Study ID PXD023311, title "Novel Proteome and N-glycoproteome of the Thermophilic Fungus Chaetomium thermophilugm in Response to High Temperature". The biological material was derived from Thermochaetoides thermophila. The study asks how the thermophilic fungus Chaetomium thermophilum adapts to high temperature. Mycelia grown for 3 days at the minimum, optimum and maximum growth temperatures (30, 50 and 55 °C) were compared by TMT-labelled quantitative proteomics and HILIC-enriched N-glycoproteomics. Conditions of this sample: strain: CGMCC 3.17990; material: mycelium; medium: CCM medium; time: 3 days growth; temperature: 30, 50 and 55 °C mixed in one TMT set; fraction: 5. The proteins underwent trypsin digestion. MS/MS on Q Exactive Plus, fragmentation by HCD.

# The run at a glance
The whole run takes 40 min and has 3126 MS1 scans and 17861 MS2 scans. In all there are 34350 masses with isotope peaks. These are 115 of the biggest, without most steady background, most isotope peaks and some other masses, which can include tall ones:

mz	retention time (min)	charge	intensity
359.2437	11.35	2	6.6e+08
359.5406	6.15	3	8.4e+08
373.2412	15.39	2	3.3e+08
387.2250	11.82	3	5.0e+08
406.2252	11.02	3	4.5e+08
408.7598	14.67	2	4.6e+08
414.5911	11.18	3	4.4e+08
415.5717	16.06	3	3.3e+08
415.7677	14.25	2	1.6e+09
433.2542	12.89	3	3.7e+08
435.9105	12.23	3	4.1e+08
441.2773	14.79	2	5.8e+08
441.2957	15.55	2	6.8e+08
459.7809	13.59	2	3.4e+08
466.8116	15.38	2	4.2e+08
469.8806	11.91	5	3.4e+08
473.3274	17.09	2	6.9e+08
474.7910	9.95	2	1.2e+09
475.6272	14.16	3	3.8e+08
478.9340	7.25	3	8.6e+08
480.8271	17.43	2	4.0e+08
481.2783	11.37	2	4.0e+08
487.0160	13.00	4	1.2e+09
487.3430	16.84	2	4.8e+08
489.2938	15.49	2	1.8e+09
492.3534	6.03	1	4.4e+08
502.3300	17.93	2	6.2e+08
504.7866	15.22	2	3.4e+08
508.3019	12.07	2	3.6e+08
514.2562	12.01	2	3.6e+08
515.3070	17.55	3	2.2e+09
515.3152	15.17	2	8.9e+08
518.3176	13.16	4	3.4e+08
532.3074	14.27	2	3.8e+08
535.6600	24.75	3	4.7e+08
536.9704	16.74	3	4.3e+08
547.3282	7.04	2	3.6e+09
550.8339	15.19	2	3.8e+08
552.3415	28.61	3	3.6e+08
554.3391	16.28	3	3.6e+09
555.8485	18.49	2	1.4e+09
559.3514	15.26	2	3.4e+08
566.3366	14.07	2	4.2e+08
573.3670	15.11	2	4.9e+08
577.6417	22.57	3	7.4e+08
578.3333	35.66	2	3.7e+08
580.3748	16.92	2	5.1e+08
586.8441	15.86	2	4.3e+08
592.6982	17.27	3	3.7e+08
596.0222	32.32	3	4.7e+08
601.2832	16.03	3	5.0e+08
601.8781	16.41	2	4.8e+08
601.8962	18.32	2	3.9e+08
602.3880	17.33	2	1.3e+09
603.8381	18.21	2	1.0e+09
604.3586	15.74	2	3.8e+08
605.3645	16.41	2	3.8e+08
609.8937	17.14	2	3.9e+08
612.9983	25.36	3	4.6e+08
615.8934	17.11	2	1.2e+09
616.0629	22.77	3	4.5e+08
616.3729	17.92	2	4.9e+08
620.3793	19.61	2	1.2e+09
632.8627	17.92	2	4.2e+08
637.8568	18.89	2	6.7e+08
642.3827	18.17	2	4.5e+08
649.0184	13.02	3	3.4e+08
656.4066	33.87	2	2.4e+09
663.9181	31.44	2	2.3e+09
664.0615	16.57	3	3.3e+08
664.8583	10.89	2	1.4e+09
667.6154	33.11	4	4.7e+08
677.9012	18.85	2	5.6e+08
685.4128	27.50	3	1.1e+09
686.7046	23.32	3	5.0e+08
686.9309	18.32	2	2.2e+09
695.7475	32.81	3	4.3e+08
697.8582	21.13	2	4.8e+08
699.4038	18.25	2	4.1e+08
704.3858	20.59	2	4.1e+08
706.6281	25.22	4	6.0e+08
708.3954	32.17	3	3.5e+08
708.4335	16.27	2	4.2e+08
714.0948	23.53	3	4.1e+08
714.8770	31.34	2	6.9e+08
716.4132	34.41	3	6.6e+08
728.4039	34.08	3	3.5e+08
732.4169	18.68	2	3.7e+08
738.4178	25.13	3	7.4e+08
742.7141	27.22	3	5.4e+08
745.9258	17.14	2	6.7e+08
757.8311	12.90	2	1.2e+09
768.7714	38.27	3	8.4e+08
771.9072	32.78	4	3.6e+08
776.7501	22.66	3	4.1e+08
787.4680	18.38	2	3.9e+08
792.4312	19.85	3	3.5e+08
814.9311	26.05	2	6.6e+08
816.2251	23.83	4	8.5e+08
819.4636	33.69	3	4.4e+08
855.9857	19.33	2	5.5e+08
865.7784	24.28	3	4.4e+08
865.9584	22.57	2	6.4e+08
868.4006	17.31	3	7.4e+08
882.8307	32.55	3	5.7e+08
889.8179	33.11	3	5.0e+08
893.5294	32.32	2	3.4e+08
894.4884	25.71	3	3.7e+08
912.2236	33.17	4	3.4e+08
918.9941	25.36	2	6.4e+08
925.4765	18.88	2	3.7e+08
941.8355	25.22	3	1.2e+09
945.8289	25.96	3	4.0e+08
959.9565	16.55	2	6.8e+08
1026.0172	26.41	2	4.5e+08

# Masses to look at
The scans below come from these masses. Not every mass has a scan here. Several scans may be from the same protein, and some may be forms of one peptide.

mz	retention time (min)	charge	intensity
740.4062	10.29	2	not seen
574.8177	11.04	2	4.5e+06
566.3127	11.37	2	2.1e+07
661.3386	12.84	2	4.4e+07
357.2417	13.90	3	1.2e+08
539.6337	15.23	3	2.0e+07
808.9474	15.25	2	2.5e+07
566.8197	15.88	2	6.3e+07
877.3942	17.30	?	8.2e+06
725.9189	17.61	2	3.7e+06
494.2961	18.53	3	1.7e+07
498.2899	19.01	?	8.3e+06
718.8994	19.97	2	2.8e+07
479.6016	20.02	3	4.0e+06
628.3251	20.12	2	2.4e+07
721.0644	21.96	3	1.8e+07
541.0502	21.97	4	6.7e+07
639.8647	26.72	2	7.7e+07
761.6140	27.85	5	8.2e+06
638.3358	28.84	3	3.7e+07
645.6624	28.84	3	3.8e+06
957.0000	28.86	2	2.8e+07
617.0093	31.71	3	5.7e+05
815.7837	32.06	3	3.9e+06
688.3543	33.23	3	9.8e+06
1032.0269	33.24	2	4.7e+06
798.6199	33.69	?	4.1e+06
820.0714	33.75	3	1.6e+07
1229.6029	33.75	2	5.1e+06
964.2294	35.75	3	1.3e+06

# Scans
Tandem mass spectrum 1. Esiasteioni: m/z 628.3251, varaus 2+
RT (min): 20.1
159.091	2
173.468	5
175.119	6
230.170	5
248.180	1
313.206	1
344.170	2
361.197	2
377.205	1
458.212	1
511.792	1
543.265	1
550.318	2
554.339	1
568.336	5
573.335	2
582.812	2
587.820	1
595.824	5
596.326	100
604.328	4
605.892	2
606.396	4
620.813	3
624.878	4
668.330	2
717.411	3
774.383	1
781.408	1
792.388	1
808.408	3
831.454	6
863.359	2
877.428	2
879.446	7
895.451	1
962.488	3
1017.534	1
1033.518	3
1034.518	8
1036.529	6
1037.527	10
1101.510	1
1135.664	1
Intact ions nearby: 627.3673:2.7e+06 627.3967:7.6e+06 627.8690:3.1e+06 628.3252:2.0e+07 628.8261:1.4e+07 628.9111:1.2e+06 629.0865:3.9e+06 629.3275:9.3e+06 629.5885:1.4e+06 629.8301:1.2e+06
Assignment: (+229.16)-M(+15.99)AGYINWR [fairly confident]
Peak labels:
* 175.119 = y1
* 361.197 = y2
* 808.408 = y6
* 879.446 = y7
* 377.205 = b1
* 668.330 = b4
* 781.408 = b5
* 895.451 = b6
* 344.170 = y2-NH3
* 458.212 = y3-NH3
* 604.328 = b4-CH4SO
* 717.411 = b5-CH4SO
* 831.454 = b6-CH4SO
* 1017.534 = b7-CH4SO
* 596.326 = precursor-CH4SO^2
* 159.091 = imm. W
* 230.170 = cleaved tag

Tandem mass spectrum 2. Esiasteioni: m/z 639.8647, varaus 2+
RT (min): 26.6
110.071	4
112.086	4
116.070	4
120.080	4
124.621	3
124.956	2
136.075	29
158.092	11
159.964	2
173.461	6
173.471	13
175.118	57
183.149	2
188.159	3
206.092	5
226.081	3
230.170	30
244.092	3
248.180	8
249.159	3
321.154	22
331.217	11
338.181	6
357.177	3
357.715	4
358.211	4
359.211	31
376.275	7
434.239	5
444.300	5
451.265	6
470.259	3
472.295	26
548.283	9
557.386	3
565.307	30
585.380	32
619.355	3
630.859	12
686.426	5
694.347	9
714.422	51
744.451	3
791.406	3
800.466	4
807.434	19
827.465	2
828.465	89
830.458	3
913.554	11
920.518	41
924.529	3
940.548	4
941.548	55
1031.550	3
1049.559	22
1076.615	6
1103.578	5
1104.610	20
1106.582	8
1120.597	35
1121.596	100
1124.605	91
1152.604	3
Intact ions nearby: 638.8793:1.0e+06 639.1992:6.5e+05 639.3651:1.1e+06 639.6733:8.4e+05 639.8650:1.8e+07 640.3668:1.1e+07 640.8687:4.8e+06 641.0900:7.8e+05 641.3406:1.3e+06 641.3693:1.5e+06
Assignment: (+229.16)-ELLENLYR [confident]
Peak labels:
* 175.118 = y1
* 338.181 = y2
* 451.265 = y3
* 565.307 = y4
* 694.347 = y5
* 807.434 = y6
* 920.518 = y7
* 359.211 = b1
* 472.295 = b2
* 585.380 = b3
* 714.422 = b4
* 828.465 = b5
* 941.548 = b6
* 1104.610 = b7
* 158.092 = y1-NH3
* 321.154 = y2-NH3
* 434.239 = y3-NH3
* 548.283 = y4-NH3
* 924.529 = b6-NH3
* 331.217 = a1
* 444.300 = a2
* 557.386 = a3
* 686.426 = a4
* 800.466 = a5
* 913.554 = a6
* 1076.615 = a7
* 630.859 = precursor-H2O^2
* 226.081 = internal EN-H2O
* 244.092 = internal EN
* 357.177 = internal LEN
* 470.259 = internal LLEN
* 112.086 = imm. R-NH3
* 136.075 = imm. Y
* 230.170 = cleaved tag

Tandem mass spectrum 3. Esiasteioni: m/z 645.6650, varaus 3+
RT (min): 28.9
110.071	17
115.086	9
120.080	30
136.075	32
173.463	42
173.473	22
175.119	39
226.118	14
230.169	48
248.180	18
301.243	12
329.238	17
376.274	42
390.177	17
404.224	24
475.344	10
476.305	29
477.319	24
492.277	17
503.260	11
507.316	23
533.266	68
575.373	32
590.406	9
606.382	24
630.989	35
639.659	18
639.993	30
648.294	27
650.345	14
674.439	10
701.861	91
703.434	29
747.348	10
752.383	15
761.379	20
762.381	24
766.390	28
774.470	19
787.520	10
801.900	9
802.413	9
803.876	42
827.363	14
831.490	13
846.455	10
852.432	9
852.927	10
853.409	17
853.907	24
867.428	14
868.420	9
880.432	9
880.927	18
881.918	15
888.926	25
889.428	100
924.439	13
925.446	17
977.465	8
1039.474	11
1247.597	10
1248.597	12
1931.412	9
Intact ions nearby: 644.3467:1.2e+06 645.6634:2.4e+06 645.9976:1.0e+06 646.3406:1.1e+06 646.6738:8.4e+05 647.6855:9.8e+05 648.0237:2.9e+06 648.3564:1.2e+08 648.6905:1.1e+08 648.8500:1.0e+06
Assignment: no reliable match

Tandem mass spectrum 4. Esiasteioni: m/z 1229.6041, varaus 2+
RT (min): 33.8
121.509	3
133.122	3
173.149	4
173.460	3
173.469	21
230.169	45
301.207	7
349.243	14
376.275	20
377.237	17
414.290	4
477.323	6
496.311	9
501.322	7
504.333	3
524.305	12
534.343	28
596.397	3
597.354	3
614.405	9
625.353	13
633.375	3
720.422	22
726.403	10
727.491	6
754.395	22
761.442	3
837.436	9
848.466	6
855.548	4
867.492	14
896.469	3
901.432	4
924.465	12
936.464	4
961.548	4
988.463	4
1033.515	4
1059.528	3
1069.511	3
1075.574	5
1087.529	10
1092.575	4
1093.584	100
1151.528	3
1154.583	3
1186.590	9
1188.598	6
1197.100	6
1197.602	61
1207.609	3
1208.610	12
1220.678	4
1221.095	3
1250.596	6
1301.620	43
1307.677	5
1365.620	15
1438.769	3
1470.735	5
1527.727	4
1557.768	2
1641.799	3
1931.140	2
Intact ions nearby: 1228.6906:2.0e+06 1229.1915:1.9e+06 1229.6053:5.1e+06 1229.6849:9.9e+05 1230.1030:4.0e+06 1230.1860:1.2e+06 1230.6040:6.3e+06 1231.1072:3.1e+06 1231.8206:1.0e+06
Assignment: (+229.16)-FFTEM(+15.99)SYVDPEFWGTK(+229.16) [confident]
Peak labels:
* 376.275 = y1
* 477.323 = y2
* 534.343 = y3
* 720.422 = y4
* 867.492 = y5
* 1093.584 = y7
* 1208.610 = y8
* 1307.677 = y9
* 1470.735 = y10
* 1557.768 = y11
* 377.237 = b1
* 524.305 = b2
* 625.353 = b3
* 754.395 = b4
* 901.432 = b5
* 988.463 = b6
* 1151.528 = b7
* 1250.596 = b8
* 1365.620 = b9
* 1075.574 = y7-H2O
* 837.436 = b5-CH4SO
* 924.465 = b6-CH4SO
* 1087.529 = b7-CH4SO
* 1186.590 = b8-CH4SO
* 1301.620 = b9-CH4SO
* 349.243 = a1
* 496.311 = a2
* 597.354 = a3
* 726.403 = a4
* 1197.602 = precursor-CH4SO^2
* 1221.095 = precursor-NH3^2
* 230.169 = cleaved tag
Likely interfering peptide: (+229.16)-AISLIQYSNYLISQEQK(+229.16)/2 at m/z 1228.69, with b2 414.290, b3 501.322, y2 504.333, b4 614.405, y3 633.375, b5 727.491, y5 848.466, b6 855.548, y6 961.548, y10 1438.769

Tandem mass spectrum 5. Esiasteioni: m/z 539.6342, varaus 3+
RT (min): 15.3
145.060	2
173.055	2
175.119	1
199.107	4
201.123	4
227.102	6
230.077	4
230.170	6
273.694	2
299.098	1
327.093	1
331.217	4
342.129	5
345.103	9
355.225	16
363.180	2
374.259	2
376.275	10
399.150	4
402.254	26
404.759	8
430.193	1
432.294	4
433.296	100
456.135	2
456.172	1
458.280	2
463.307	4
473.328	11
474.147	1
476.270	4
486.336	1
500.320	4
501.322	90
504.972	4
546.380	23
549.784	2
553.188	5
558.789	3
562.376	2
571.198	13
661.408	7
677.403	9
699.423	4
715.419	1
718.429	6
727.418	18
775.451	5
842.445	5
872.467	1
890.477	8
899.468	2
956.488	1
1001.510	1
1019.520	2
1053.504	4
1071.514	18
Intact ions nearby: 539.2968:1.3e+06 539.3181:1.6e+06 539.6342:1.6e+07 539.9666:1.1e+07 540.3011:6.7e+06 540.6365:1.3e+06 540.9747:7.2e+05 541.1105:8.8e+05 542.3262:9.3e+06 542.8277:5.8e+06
Assignment: (+229.16)-TAVPEN(+0.98)GGDIGK(+229.16) [confident]
Peak labels:
* 376.275 = y1
* 433.296 = y2
* 546.380 = y3
* 273.694 = y3^2
* 661.408 = y4
* 718.429 = y5
* 775.451 = y6
* 890.477 = y7
* 1019.520 = y8
* 558.789 = y9^2
* 331.217 = b1
* 402.254 = b2
* 501.322 = b3
* 727.418 = b5
* 842.445 = b6
* 899.468 = b7
* 956.488 = b8
* 1071.514 = b9
* 872.467 = y7-H2O
* 1001.510 = y8-H2O
* 549.784 = y9-H2O^2
* 1053.504 = b9-H2O
* 374.259 = a2
* 473.328 = a3
* 699.423 = a5
* 145.060 = internal N(+0.98)G-CO
* 173.055 = internal N(+0.98)G
* 199.107 = internal PE-CO
* 227.102 = internal PE
* 230.077 = internal N(+0.98)GG
* 342.129 = internal PEN(+0.98)
* 345.103 = internal N(+0.98)GGD
* 399.150 = internal PEN(+0.98)G
* 456.172 = internal PEN(+0.98)GG
* 571.198 = internal PEN(+0.98)GGD
* 230.170 = cleaved tag

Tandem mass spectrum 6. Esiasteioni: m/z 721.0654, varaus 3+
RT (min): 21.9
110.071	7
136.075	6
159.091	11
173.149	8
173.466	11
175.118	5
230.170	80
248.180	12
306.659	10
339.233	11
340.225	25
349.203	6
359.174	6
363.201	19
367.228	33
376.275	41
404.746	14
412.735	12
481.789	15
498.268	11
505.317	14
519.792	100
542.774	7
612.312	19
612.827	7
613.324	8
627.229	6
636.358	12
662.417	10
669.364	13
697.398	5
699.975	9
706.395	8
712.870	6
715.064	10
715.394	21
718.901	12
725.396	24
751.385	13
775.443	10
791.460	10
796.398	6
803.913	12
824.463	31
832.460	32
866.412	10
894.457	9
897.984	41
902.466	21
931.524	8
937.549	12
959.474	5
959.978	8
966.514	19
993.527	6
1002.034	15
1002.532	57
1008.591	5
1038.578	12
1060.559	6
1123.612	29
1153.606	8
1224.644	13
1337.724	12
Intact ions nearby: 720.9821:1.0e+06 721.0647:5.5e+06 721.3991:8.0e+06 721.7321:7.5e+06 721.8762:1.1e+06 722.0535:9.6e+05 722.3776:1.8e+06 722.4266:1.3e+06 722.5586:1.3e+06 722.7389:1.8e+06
Assignment: (+229.16)-HMNLVLADTEEFRK(+229.16) [confident]
Peak labels:
* 376.275 = y1
* 340.225 = y3^2
* 404.746 = y4^2
* 1038.578 = y6
* 519.792 = y6^2
* 1153.606 = y7
* 1337.724 = y9
* 669.364 = y9^2
* 718.901 = y10^2
* 775.443 = y11^2
* 832.460 = y12^2
* 897.984 = y13^2
* 367.228 = b1
* 498.268 = b2
* 612.312 = b3
* 306.659 = b3^2
* 725.396 = b4
* 363.201 = b4^2
* 824.463 = b5
* 412.735 = b5^2
* 937.549 = b6
* 1008.591 = b7
* 1123.612 = b8
* 612.827 = b9^2
* 662.417 = y3-NH3
* 791.460 = y4-NH3
* 339.233 = a1
* 697.398 = a4
* 715.064 = precursor-H2O^3
* 715.394 = precursor-NH3^3
* 359.174 = internal MNL
* 110.071 = imm. H
* 230.170 = cleaved tag
* 613.324 = b9^2 M+1

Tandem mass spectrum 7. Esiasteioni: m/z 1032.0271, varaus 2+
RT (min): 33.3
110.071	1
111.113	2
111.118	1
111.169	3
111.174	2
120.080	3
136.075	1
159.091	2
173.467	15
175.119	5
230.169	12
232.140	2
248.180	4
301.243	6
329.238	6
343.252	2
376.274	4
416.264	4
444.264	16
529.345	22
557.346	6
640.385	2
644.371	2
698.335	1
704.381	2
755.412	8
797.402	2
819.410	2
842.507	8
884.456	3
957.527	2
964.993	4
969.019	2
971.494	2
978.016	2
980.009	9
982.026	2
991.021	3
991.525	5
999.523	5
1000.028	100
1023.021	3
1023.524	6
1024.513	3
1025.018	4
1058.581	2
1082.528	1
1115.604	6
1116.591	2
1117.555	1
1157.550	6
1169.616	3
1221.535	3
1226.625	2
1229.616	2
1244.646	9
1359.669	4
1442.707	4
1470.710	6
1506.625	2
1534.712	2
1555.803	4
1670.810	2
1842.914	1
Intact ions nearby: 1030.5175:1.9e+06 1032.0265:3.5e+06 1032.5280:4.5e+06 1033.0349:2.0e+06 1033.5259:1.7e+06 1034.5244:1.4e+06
Assignment: (+229.16)-VDLM(+15.99)DEGTDVVDILAGR [confident]
Peak labels:
* 175.119 = y1
* 232.140 = y2
* 416.264 = y4
* 529.345 = y5
* 644.371 = y6
* 842.507 = y8
* 957.527 = y9
* 1058.581 = y10
* 1115.604 = y11
* 1244.646 = y12
* 1359.669 = y13
* 329.238 = b1
* 444.264 = b2
* 557.346 = b3
* 704.381 = b4
* 819.410 = b5
* 1534.712 = b12
* 1226.625 = y12-H2O
* 1442.707 = y14-CH4SO
* 1670.810 = y16-CH4SO
* 640.385 = b4-CH4SO
* 755.412 = b5-CH4SO
* 884.456 = b6-CH4SO
* 1157.550 = b9-CH4SO
* 1470.710 = b12-CH4SO
* 301.243 = a1
* 1000.028 = precursor-CH4SO^2
* 1023.021 = precursor-H2O^2
* 230.169 = cleaved tag
* 1023.524 = precursor-H2O^2 M+1

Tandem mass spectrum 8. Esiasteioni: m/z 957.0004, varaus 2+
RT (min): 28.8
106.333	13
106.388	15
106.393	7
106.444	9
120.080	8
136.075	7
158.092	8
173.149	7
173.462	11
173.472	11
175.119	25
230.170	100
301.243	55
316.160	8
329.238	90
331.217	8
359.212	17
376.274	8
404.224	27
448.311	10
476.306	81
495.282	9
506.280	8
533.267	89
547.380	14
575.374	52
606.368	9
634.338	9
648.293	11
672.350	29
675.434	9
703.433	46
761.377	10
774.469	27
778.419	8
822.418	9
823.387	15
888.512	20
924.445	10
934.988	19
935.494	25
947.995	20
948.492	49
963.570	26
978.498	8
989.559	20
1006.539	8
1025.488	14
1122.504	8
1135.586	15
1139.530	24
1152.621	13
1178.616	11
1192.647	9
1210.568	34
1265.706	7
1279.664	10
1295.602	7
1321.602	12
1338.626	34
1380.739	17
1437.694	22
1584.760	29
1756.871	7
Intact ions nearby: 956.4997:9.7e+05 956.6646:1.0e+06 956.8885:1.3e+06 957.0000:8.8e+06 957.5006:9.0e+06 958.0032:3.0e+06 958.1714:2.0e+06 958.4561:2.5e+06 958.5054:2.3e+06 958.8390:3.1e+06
Assignment: (+229.16)-VFVQANTYLDEATGR [confident]
Peak labels:
* 175.119 = y1
* 404.224 = y4
* 533.267 = y5
* 648.293 = y6
* 761.377 = y7
* 924.445 = y8
* 1025.488 = y9
* 1139.530 = y10
* 1210.568 = y11
* 1338.626 = y12
* 1437.694 = y13
* 1584.760 = y14
* 329.238 = b1
* 476.306 = b2
* 575.374 = b3
* 703.433 = b4
* 774.469 = b5
* 888.512 = b6
* 989.559 = b7
* 1152.621 = b8
* 1265.706 = b9
* 1380.739 = b10
* 158.092 = y1-NH3
* 316.160 = y3-NH3
* 1122.504 = y10-NH3
* 1321.602 = y12-NH3
* 1135.586 = b8-NH3
* 301.243 = a1
* 448.311 = a2
* 547.380 = a3
* 675.434 = a4
* 947.995 = precursor-H2O^2
* 948.492 = precursor-NH3^2
* 120.080 = imm. F
* 136.075 = imm. Y
* 230.170 = cleaved tag

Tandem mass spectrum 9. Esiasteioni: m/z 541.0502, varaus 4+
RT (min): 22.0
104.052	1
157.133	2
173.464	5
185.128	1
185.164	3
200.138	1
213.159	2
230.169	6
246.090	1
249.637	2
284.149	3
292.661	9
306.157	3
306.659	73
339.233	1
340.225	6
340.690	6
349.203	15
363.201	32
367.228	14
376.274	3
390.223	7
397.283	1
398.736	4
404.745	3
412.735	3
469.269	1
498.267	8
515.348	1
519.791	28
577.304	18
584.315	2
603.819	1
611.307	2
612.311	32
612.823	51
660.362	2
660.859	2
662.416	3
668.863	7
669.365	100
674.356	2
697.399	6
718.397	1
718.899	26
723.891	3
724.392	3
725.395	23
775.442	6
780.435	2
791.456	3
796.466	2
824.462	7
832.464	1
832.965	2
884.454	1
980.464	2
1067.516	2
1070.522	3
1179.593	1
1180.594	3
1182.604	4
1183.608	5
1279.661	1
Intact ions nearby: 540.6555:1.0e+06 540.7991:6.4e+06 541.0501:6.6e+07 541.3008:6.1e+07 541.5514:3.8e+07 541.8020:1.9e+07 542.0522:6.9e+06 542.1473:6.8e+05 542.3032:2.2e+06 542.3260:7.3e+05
The same neutral mass as scan 6, at another charge and at about the same time. Recurring here: that scan's y1, y3^2, y4^2, y6^2, y9^2, y10^2, y11^2 and y12^2.
Assignment: (+229.16)-HMNLVLADTEEFRK(+229.16) [confident]
Peak labels:
* 376.274 = y1
* 340.225 = y3^2
* 404.745 = y4^2
* 519.791 = y6^2
* 577.304 = y7^2
* 669.365 = y9^2
* 718.899 = y10^2
* 775.442 = y11^2
* 832.464 = y12^2
* 367.228 = b1
* 498.267 = b2
* 249.637 = b2^2
* 612.311 = b3
* 306.659 = b3^2
* 725.395 = b4
* 363.201 = b4^2
* 824.462 = b5
* 412.735 = b5^2
* 515.348 = y2-NH3
* 662.416 = y3-NH3
* 791.456 = y4-NH3
* 660.362 = y9-H2O^2
* 884.454 = b13-H2O^2
* 339.233 = a1
* 584.315 = a3
* 697.399 = a4
* 796.466 = a5
* 157.133 = internal LA-CO
* 185.128 = internal LA
* 185.164 = internal LV-CO
* 213.159 = internal LV
* 246.090 = internal MN
* 397.283 = internal LVLA
* 104.052 = imm. M
* 230.169 = cleaved tag
* 660.859 = y9-H2O^2 M+1
* 832.965 = y12^2 M+1

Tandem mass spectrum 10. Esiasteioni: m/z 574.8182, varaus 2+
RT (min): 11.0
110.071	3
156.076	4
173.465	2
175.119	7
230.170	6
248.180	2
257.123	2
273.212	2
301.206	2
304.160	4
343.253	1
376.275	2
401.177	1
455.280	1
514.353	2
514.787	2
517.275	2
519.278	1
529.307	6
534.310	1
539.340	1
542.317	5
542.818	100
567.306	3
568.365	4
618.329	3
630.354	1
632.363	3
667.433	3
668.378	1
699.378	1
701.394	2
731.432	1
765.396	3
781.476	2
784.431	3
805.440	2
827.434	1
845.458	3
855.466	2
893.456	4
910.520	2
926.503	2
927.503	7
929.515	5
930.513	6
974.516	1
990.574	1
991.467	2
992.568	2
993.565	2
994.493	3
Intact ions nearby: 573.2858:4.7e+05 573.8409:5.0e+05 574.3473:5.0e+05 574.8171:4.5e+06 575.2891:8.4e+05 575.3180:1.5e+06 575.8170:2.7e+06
Assignment: (+229.16)-AM(+15.99)AIVNER [fairly confident]
Peak labels:
* 175.119 = y1
* 304.160 = y2
* 517.275 = y4
* 630.354 = y5
* 701.394 = y6
* 301.206 = b1
* 519.278 = b3
* 632.363 = b4
* 731.432 = b5
* 974.516 = b7
* 401.177 = y3-NH3
* 784.431 = y7-CH4SO
* 455.280 = b3-CH4SO
* 568.365 = b4-CH4SO
* 667.433 = b5-CH4SO
* 781.476 = b6-CH4SO
* 910.520 = b7-CH4SO
* 273.212 = a1
* 542.818 = precursor-CH4SO^2
* 230.170 = cleaved tag

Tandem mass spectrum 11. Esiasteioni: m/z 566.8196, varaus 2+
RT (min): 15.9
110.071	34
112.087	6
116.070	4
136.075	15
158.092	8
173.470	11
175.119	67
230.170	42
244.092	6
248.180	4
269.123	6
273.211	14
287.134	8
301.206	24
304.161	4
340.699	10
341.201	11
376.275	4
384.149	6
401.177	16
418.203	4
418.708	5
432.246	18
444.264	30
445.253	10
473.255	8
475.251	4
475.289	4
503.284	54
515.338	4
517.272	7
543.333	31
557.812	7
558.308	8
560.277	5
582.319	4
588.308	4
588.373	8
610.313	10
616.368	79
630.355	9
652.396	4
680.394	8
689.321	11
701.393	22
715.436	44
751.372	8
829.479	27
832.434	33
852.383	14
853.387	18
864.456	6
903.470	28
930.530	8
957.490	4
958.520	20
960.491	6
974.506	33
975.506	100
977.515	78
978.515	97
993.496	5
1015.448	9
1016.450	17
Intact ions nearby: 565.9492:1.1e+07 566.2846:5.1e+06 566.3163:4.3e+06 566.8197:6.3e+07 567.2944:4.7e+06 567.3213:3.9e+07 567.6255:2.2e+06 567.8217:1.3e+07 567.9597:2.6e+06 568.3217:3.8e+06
Against scan 10, this peptide measures about 16.00 Da lighter. The peaks in common include that scan's b1, y1, y2, y4, y5 and y6. Shifted by that mass: scan 10's b3 to 503.284, b4 to 616.368, b5 to 715.436, b7 to 958.520.
Assignment: (+229.16)-AMAIVNER [confident]
Peak labels:
* 175.119 = y1
* 304.161 = y2
* 418.203 = y3
* 517.272 = y4
* 630.355 = y5
* 701.393 = y6
* 832.434 = y7
* 301.206 = b1
* 432.246 = b2
* 503.284 = b3
* 616.368 = b4
* 715.436 = b5
* 829.479 = b6
* 958.520 = b7
* 158.092 = y1-NH3
* 287.134 = y2-NH3
* 401.177 = y3-NH3
* 273.211 = a1
* 475.289 = a3
* 588.373 = a4
* 930.530 = a7
* 557.812 = precursor-H2O^2
* 558.308 = precursor-NH3^2
* 112.087 = imm. R-NH3
* 230.170 = cleaved tag
Likely interfering peptide: (+229.16)-NEHPELYNIADR/3 at m/z 567.29, with b2 473.255, y5 588.308, b3 610.313, y6 751.372, y7 864.456, y8 993.496

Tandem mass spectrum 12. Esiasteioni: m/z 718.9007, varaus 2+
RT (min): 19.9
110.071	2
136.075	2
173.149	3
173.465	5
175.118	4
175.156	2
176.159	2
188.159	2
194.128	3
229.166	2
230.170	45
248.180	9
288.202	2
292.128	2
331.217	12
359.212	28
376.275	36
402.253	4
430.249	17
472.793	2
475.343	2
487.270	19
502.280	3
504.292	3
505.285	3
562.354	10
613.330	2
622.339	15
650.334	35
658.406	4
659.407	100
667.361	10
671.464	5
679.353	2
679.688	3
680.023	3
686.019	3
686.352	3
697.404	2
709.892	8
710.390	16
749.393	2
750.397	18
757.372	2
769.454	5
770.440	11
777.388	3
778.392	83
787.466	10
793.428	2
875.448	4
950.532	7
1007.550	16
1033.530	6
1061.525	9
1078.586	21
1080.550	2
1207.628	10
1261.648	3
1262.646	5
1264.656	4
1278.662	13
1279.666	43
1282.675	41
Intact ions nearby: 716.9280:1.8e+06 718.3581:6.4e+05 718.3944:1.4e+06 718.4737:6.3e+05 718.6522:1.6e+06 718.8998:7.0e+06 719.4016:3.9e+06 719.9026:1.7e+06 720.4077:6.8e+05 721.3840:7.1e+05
Assignment: (+229.16)-EAGYQPWK(+229.16) [confident]
Peak labels:
* 376.275 = y1
* 562.354 = y2
* 659.407 = y3
* 787.466 = y4
* 950.532 = y5
* 1007.550 = y6
* 1078.586 = y7
* 359.212 = b1
* 430.249 = b2
* 487.270 = b3
* 650.334 = b4
* 778.392 = b5
* 875.448 = b6
* 1061.525 = b7
* 769.454 = y4-H2O
* 770.440 = y4-NH3
* 331.217 = a1
* 402.253 = a2
* 622.339 = a4
* 750.397 = a5
* 1033.530 = a7
* 709.892 = precursor-H2O^2
* 710.390 = precursor-NH3^2
* 292.128 = internal YQ
* 136.075 = imm. Y
* 230.170 = cleaved tag

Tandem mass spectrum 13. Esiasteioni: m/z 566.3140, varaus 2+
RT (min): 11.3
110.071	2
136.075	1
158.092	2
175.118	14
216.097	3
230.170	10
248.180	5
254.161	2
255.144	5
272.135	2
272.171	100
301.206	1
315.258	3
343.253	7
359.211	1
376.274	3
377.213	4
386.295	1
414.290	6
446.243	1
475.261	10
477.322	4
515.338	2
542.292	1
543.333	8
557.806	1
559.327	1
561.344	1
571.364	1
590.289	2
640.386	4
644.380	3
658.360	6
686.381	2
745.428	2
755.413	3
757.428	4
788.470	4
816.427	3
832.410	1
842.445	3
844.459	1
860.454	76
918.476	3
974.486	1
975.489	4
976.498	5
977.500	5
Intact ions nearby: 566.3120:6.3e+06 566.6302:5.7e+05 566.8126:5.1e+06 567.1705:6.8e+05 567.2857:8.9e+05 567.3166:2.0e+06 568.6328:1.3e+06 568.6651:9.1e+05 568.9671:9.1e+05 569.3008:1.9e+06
Assignment: (+229.16)-LAETTDPR [confident]
Peak labels:
* 175.118 = y1
* 272.171 = y2
* 343.253 = b1
* 414.290 = b2
* 543.333 = b3
* 644.380 = b4
* 745.428 = b5
* 860.454 = b6
* 158.092 = y1-NH3
* 254.161 = y2-H2O
* 255.144 = y2-NH3
* 842.445 = b6-H2O
* 315.258 = a1
* 386.295 = a2
* 515.338 = a3
* 230.170 = cleaved tag

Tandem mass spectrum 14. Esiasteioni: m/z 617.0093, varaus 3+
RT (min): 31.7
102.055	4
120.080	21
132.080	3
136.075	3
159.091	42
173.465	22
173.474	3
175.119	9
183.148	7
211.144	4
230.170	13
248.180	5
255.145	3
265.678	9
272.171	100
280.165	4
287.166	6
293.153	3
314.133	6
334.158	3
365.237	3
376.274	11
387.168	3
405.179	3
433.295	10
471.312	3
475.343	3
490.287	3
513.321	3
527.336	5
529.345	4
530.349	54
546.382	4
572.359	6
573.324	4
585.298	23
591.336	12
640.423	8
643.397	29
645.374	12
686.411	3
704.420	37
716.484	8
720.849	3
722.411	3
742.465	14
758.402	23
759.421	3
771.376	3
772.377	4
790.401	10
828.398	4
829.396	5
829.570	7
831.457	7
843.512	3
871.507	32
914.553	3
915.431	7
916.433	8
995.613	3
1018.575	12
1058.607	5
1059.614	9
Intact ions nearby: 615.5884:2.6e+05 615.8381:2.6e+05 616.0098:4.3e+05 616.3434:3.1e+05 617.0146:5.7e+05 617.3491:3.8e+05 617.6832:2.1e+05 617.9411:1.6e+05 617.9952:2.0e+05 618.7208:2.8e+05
Assignment: not identified

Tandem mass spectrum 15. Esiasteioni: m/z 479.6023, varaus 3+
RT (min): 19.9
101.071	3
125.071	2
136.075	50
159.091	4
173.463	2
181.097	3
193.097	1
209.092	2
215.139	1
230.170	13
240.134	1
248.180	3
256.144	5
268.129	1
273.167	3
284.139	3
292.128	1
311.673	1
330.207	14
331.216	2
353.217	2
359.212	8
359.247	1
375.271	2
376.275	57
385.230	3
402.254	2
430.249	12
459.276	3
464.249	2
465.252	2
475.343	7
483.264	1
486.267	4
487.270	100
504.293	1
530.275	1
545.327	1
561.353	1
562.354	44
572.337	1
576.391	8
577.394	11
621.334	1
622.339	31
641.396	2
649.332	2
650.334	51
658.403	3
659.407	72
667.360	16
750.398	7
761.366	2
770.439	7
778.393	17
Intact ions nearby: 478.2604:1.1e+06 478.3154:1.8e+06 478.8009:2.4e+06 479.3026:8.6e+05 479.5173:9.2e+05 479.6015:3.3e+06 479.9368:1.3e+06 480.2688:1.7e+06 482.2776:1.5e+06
The same neutral mass as scan 12, at another charge and at about the same time. The peaks in common include scan 12's b1, b2, b3, b4, b5, y1, y2 and y3.
Assignment: (+229.16)-EAGYQPWK(+229.16) [confident]
Peak labels:
* 376.275 = y1
* 562.354 = y2
* 659.407 = y3
* 330.207 = y3^2
* 359.212 = b1
* 430.249 = b2
* 487.270 = b3
* 650.334 = b4
* 778.393 = b5
* 359.247 = y1-NH3
* 545.327 = y2-NH3
* 273.167 = y2-NH3^2
* 641.396 = y3-H2O
* 770.439 = y4-NH3
* 761.366 = b5-NH3
* 331.216 = a1
* 402.254 = a2
* 459.276 = a3
* 622.339 = a4
* 750.398 = a5
* 256.144 = internal PW-CO
* 284.139 = internal PW
* 292.128 = internal YQ
* 101.071 = imm. Q
* 136.075 = imm. Y
* 159.091 = imm. W
* 230.170 = cleaved tag

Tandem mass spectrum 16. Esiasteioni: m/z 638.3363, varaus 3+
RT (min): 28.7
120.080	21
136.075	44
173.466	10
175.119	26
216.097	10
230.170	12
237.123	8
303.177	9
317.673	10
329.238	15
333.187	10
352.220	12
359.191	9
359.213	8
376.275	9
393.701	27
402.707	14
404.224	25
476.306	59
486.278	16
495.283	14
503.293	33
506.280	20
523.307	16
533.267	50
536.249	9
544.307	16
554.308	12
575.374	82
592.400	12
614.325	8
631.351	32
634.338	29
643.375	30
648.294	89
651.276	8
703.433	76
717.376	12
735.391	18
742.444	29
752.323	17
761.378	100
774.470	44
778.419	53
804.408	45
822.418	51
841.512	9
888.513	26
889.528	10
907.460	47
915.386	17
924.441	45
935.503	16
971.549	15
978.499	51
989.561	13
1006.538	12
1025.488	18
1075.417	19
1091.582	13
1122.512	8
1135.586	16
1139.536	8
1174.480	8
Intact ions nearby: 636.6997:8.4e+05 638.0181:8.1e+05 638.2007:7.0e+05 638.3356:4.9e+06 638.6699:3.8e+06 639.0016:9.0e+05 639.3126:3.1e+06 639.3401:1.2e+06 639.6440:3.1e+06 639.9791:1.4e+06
The same neutral mass as scan 8, at another charge and at about the same time. The peaks in common include scan 8's y1, y4, y5, y6, y7, y8, y9 and y10.
Assignment: (+229.16)-VFVQANTYLDEATGR [confident]
Peak labels:
* 175.119 = y1
* 333.187 = y3
* 404.224 = y4
* 533.267 = y5
* 648.294 = y6
* 761.378 = y7
* 924.441 = y8
* 1025.488 = y9
* 1139.536 = y10
* 329.238 = b1
* 476.306 = b2
* 575.374 = b3
* 703.433 = b4
* 774.470 = b5
* 888.513 = b6
* 989.561 = b7
* 1122.512 = y10-NH3
* 971.549 = b7-H2O
* 216.097 = internal NT
* 120.080 = imm. F
* 136.075 = imm. Y
* 230.170 = cleaved tag

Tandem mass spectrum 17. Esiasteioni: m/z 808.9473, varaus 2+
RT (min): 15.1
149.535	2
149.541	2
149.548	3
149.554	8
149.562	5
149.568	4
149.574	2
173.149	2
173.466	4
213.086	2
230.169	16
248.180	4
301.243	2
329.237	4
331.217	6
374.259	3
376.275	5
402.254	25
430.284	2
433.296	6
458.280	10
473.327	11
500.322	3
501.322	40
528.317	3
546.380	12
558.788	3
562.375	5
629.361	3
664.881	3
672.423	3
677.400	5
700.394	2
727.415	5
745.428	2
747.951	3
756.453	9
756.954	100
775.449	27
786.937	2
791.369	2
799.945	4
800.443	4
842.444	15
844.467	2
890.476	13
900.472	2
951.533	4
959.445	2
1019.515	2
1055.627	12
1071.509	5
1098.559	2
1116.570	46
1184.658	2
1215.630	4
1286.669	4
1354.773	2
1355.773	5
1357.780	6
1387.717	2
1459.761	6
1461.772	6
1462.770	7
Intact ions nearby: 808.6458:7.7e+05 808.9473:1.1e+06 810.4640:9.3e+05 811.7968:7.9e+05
The same neutral mass as scan 5, in a different charge state and at about the same time. Shared peaks include scan 5's b9, y1, y2, y3, y6, y7, y8 and y9^2.
Assignment: (+229.16)-TAVPEN(+0.98)GGDIGK(+229.16) [confident]
Peak labels:
* 376.275 = y1
* 433.296 = y2
* 546.380 = y3
* 775.449 = y6
* 890.476 = y7
* 1019.515 = y8
* 1116.570 = y9
* 558.788 = y9^2
* 1215.630 = y10
* 1286.669 = y11
* 331.217 = b1
* 402.254 = b2
* 501.322 = b3
* 727.415 = b5
* 842.444 = b6
* 1071.509 = b9
* 1098.559 = y9-H2O
* 374.259 = a2
* 473.327 = a3
* 799.945 = precursor-H2O^2
* 230.169 = cleaved tag
* 800.443 = precursor-H2O^2 M+1

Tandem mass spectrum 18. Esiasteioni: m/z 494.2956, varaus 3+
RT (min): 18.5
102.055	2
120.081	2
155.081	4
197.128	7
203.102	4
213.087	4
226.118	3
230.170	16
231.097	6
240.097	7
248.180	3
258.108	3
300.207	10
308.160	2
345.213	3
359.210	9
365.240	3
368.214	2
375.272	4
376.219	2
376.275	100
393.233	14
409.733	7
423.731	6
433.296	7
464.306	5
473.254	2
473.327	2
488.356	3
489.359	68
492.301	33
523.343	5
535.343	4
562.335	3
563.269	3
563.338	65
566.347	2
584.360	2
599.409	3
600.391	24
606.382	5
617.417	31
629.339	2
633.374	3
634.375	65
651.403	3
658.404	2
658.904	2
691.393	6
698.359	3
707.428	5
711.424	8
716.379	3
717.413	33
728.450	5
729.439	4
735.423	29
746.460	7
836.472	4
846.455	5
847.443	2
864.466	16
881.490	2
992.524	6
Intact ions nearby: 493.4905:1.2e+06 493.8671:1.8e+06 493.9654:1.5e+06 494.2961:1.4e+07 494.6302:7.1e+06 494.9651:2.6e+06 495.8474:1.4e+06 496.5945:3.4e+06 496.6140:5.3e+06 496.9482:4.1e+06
Assignment: (+229.16)-YVAATEQLK(+229.16) [confident]
Peak labels:
* 376.275 = y1
* 489.359 = y2
* 617.417 = y3
* 746.460 = y4
* 393.233 = b1
* 492.301 = b2
* 563.338 = b3
* 634.375 = b4
* 735.423 = b5
* 864.466 = b6
* 992.524 = b7
* 599.409 = y3-H2O
* 600.391 = y3-NH3
* 728.450 = y4-H2O
* 729.439 = y4-NH3
* 717.413 = b5-H2O
* 846.455 = b6-H2O
* 365.240 = a1
* 464.306 = a2
* 535.343 = a3
* 606.382 = a4
* 707.428 = a5
* 836.472 = a6
* 203.102 = internal TE-CO
* 213.087 = internal TE-H2O
* 231.097 = internal TE
* 240.097 = internal EQ-H2O
* 258.108 = internal EQ
* 102.055 = imm. E
* 230.170 = cleaved tag

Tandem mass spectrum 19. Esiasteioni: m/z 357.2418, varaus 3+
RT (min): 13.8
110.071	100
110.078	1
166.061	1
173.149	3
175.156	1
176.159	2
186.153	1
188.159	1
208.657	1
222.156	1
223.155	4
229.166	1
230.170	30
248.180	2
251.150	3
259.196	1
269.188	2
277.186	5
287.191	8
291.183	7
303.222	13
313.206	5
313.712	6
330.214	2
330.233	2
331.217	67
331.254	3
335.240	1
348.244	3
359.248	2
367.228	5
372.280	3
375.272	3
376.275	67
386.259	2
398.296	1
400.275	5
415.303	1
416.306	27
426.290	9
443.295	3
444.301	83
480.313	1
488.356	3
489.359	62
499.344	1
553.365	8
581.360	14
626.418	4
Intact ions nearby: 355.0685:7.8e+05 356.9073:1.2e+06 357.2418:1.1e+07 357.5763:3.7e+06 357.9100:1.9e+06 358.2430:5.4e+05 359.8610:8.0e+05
Assignment: no confident match

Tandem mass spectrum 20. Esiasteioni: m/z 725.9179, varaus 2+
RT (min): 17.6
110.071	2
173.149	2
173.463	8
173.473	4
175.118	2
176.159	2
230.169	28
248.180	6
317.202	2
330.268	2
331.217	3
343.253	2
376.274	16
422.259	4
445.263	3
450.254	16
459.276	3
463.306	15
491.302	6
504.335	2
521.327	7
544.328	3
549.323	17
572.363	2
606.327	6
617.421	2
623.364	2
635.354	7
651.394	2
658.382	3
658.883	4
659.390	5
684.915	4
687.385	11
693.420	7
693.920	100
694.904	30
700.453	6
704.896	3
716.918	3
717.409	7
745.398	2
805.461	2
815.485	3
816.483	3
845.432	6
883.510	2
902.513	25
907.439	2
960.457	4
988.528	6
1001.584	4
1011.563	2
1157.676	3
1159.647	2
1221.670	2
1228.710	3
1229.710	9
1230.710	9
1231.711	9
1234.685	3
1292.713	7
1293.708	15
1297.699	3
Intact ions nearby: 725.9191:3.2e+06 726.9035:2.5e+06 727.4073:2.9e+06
Assignment: (+229.16)-TQLDM(+15.99)LQK(+229.16) [fairly confident]
Peak labels:
* 376.274 = y1
* 504.335 = y2
* 617.421 = y3
* 331.217 = b1
* 459.276 = b2
* 572.363 = b3
* 687.385 = b4
* 700.453 = y4-CH4SO
* 815.485 = y5-CH4SO
* 883.510 = b6-CH4SO
* 1011.563 = b7-CH4SO
* 659.390 = a4
* 693.920 = precursor-CH4SO^2
* 716.918 = precursor-H2O^2
* 717.409 = precursor-NH3^2
* 230.169 = cleaved tag

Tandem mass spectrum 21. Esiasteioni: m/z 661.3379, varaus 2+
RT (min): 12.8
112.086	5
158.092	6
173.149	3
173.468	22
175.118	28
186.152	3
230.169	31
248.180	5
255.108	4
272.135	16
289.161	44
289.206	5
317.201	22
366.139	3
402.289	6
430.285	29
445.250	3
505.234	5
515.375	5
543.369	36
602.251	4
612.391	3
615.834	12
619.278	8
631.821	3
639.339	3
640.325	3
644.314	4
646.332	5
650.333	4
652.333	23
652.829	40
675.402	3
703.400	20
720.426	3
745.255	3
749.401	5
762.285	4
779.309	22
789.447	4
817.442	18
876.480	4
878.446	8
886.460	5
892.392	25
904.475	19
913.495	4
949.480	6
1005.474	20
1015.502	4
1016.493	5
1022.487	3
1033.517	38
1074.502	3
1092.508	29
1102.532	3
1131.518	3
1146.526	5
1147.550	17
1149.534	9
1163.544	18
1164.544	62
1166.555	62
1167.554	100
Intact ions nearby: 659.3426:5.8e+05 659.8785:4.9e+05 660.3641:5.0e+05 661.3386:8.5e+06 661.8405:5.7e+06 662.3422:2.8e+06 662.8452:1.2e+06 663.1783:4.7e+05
Assignment: (+229.16)-SLIC(+57.02)NSENR [confident]
Peak labels:
* 175.118 = y1
* 289.161 = y2
* 505.234 = y4
* 619.278 = y5
* 779.309 = y6
* 892.392 = y7
* 1005.474 = y8
* 317.201 = b1
* 430.285 = b2
* 543.369 = b3
* 703.400 = b4
* 817.442 = b5
* 904.475 = b6
* 1033.517 = b7
* 1147.550 = b8
* 158.092 = y1-NH3
* 272.135 = y2-NH3
* 602.251 = y5-NH3
* 762.285 = y6-NH3
* 886.460 = b6-H2O
* 1015.502 = b7-H2O
* 1016.493 = b7-NH3
* 289.206 = a1
* 402.289 = a2
* 515.375 = a3
* 675.402 = a4
* 789.447 = a5
* 876.480 = a6
* 652.333 = precursor-H2O^2
* 652.829 = precursor-NH3^2
* 112.086 = imm. R-NH3
* 230.169 = cleaved tag

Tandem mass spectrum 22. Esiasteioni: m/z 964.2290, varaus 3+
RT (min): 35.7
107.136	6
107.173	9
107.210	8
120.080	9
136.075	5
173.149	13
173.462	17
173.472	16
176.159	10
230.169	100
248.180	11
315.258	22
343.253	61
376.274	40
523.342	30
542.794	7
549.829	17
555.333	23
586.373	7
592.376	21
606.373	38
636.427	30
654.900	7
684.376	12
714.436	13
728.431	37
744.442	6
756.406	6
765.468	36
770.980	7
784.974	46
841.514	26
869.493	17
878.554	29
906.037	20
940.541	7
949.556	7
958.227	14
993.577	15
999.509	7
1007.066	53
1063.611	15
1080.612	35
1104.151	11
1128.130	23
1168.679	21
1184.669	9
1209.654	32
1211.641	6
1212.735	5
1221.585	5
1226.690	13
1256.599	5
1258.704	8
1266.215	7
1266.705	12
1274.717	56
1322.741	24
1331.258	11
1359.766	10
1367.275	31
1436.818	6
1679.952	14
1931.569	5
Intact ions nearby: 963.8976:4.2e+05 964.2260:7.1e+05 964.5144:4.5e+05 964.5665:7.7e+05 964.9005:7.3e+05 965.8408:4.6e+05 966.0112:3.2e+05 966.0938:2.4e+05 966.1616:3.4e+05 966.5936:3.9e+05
Assignment: (+229.16)-LPDE(+57.02)K(+229.16)LPFLLESDIELFK(+229.16) [leaning]
Peak labels:
* 376.274 = y1
* 523.342 = y2
* 636.427 = y3
* 765.468 = y4
* 878.554 = y5
* 993.577 = y6
* 1080.612 = y7
* 1209.654 = y8
* 1322.741 = y9
* 1679.952 = y12
* 1168.679 = y15^2
* 1274.717 = y17^2
* 343.253 = b1
* 555.333 = b3
* 549.829 = b5^2
* 606.373 = b6^2
* 654.900 = b7^2
* 728.431 = b8^2
* 784.974 = b9^2
* 841.514 = b10^2
* 906.037 = b11^2
* 949.556 = b12^2
* 1007.066 = b13^2
* 1063.611 = b14^2
* 1128.130 = b15^2
* 1184.669 = b16^2
* 1266.215 = y17-NH3^2
* 940.541 = b12-H2O^2
* 315.258 = a1
* 958.227 = precursor-H2O^3
* 756.406 = internal PDE(+57.02)K(+229.16)
* 869.493 = internal PDE(+57.02)K(+229.16)L
* 120.080 = imm. F
* 230.169 = cleaved tag

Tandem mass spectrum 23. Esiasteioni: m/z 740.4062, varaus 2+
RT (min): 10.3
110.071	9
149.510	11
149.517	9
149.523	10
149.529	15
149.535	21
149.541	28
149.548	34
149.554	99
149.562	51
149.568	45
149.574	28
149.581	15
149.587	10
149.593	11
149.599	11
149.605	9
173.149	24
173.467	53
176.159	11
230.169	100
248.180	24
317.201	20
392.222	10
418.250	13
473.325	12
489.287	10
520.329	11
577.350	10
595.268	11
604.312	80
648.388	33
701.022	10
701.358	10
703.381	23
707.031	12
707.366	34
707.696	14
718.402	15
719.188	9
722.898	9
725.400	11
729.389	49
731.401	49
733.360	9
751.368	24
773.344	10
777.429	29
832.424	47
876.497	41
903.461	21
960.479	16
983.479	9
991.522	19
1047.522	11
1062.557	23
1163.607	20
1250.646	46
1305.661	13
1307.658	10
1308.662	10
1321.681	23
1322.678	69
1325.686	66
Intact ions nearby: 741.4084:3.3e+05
Assignment: no peptide assigned

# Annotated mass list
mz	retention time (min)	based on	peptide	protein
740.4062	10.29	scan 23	unknown	-
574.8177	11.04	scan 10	(+229.16)-AM(+15.99)AIVNER	Vacuolar protein sorting-associated protein 1 (G0SFF0)
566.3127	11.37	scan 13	(+229.16)-LAETTDPR	non-specific serine/threonine protein kinase (G0S6N1)
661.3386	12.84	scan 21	(+229.16)-SLIC(+57.02)NSENR	non-specific serine/threonine protein kinase (G0S6N1)
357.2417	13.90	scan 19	unknown	-
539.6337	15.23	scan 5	(+229.16)-TAVPEN(+0.98)GGDIGK(+229.16)	Dipeptidyl peptidase 3 (G0S0D1)
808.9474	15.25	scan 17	(+229.16)-TAVPEN(+0.98)GGDIGK(+229.16)	Dipeptidyl peptidase 3 (G0S0D1)
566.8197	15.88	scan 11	(+229.16)-AMAIVNER	Vacuolar protein sorting-associated protein 1 (G0SFF0)
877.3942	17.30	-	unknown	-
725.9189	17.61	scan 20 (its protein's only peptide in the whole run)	(+229.16)-TQLDM(+15.99)LQK(+229.16)	Vacuolar-sorting protein SNF7 (G0SDS4) (rests on one peptide)
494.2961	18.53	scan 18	(+229.16)-YVAATEQLK(+229.16)	Mitochondrial inner membrane protein oxa1-like protein (G0SH89)
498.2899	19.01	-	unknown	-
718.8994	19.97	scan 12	(+229.16)-EAGYQPWK(+229.16)	Mitochondrial inner membrane protein oxa1-like protein (G0SH89)
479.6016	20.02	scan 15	(+229.16)-EAGYQPWK(+229.16)	Mitochondrial inner membrane protein oxa1-like protein (G0SH89)
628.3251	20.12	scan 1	(+229.16)-M(+15.99)AGYINWR	Sm protein B (G0SHQ3)
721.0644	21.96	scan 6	(+229.16)-HMNLVLADTEEFRK(+229.16)	Sm protein B (G0SHQ3)
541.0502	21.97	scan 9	(+229.16)-HMNLVLADTEEFRK(+229.16)	Sm protein B (G0SHQ3)
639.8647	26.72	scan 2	(+229.16)-ELLENLYR	Vacuolar protein sorting-associated protein 1 (G0SFF0)
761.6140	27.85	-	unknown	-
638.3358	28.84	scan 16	(+229.16)-VFVQANTYLDEATGR	Dipeptidyl peptidase 3 (G0S0D1)
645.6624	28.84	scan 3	unknown	-
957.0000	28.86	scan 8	(+229.16)-VFVQANTYLDEATGR	Dipeptidyl peptidase 3 (G0S0D1)
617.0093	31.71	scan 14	unknown	-
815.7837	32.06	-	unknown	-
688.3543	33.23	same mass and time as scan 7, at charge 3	(+229.16)-VDLM(+15.99)DEGTDVVDILAGR	Vacuolar protein sorting-associated protein 1 (G0SFF0)
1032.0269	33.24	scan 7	(+229.16)-VDLM(+15.99)DEGTDVVDILAGR	Vacuolar protein sorting-associated protein 1 (G0SFF0)
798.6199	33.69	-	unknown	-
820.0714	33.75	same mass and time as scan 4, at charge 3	(+229.16)-FFTEM(+15.99)SYVDPEFWGTK(+229.16)	Dipeptidyl peptidase 3 (G0S0D1)
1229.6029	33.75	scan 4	(+229.16)-FFTEM(+15.99)SYVDPEFWGTK(+229.16)	Dipeptidyl peptidase 3 (G0S0D1)
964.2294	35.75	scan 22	(+229.16)-LPDE(+57.02)K(+229.16)LPFLLESDIELFK(+229.16) (uncertain)	Dipeptidyl peptidase 3 (G0S0D1), if the peptide is right

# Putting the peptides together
- Scans 1, 6 and 9: 2 peptides of Sm protein B (CTHT_0072980, G0SHQ3, Chaetomium thermophilum). These scans cover residues 11-18 and 39-52 of its 211 residues.
- Scans 2, 7, 10 and 11: 3 peptides of Vacuolar protein sorting-associated protein 1 (CTHT_0061810, G0SFF0, Chaetomium thermophilum). These scans cover residues 241-257, 532-539 and 652-659 of its 698 residues.
- Scans 4, 5, 8, 16 and 17: 3 peptides of Dipeptidyl peptidase 3 (CTHT_0009590, G0S0D1, Chaetomium thermophilum). These scans cover residues 216-227, 642-657 and 671-685 of its 717 residues. Scan 22 may belong here too.
- Scans 12, 15 and 18: 2 peptides of Mitochondrial inner membrane protein oxa1-like protein (CTHT_0069130, G0SH89, Chaetomium thermophilum). These scans cover residues 271-279 and 303-310 of its 537 residues.
- Scans 13 and 21: 2 peptides of non-specific serine/threonine protein kinase (CTHT_0034970, G0S6N1, Chaetomium thermophilum). These scans cover residues 214-221 and 531-539 of its 631 residues.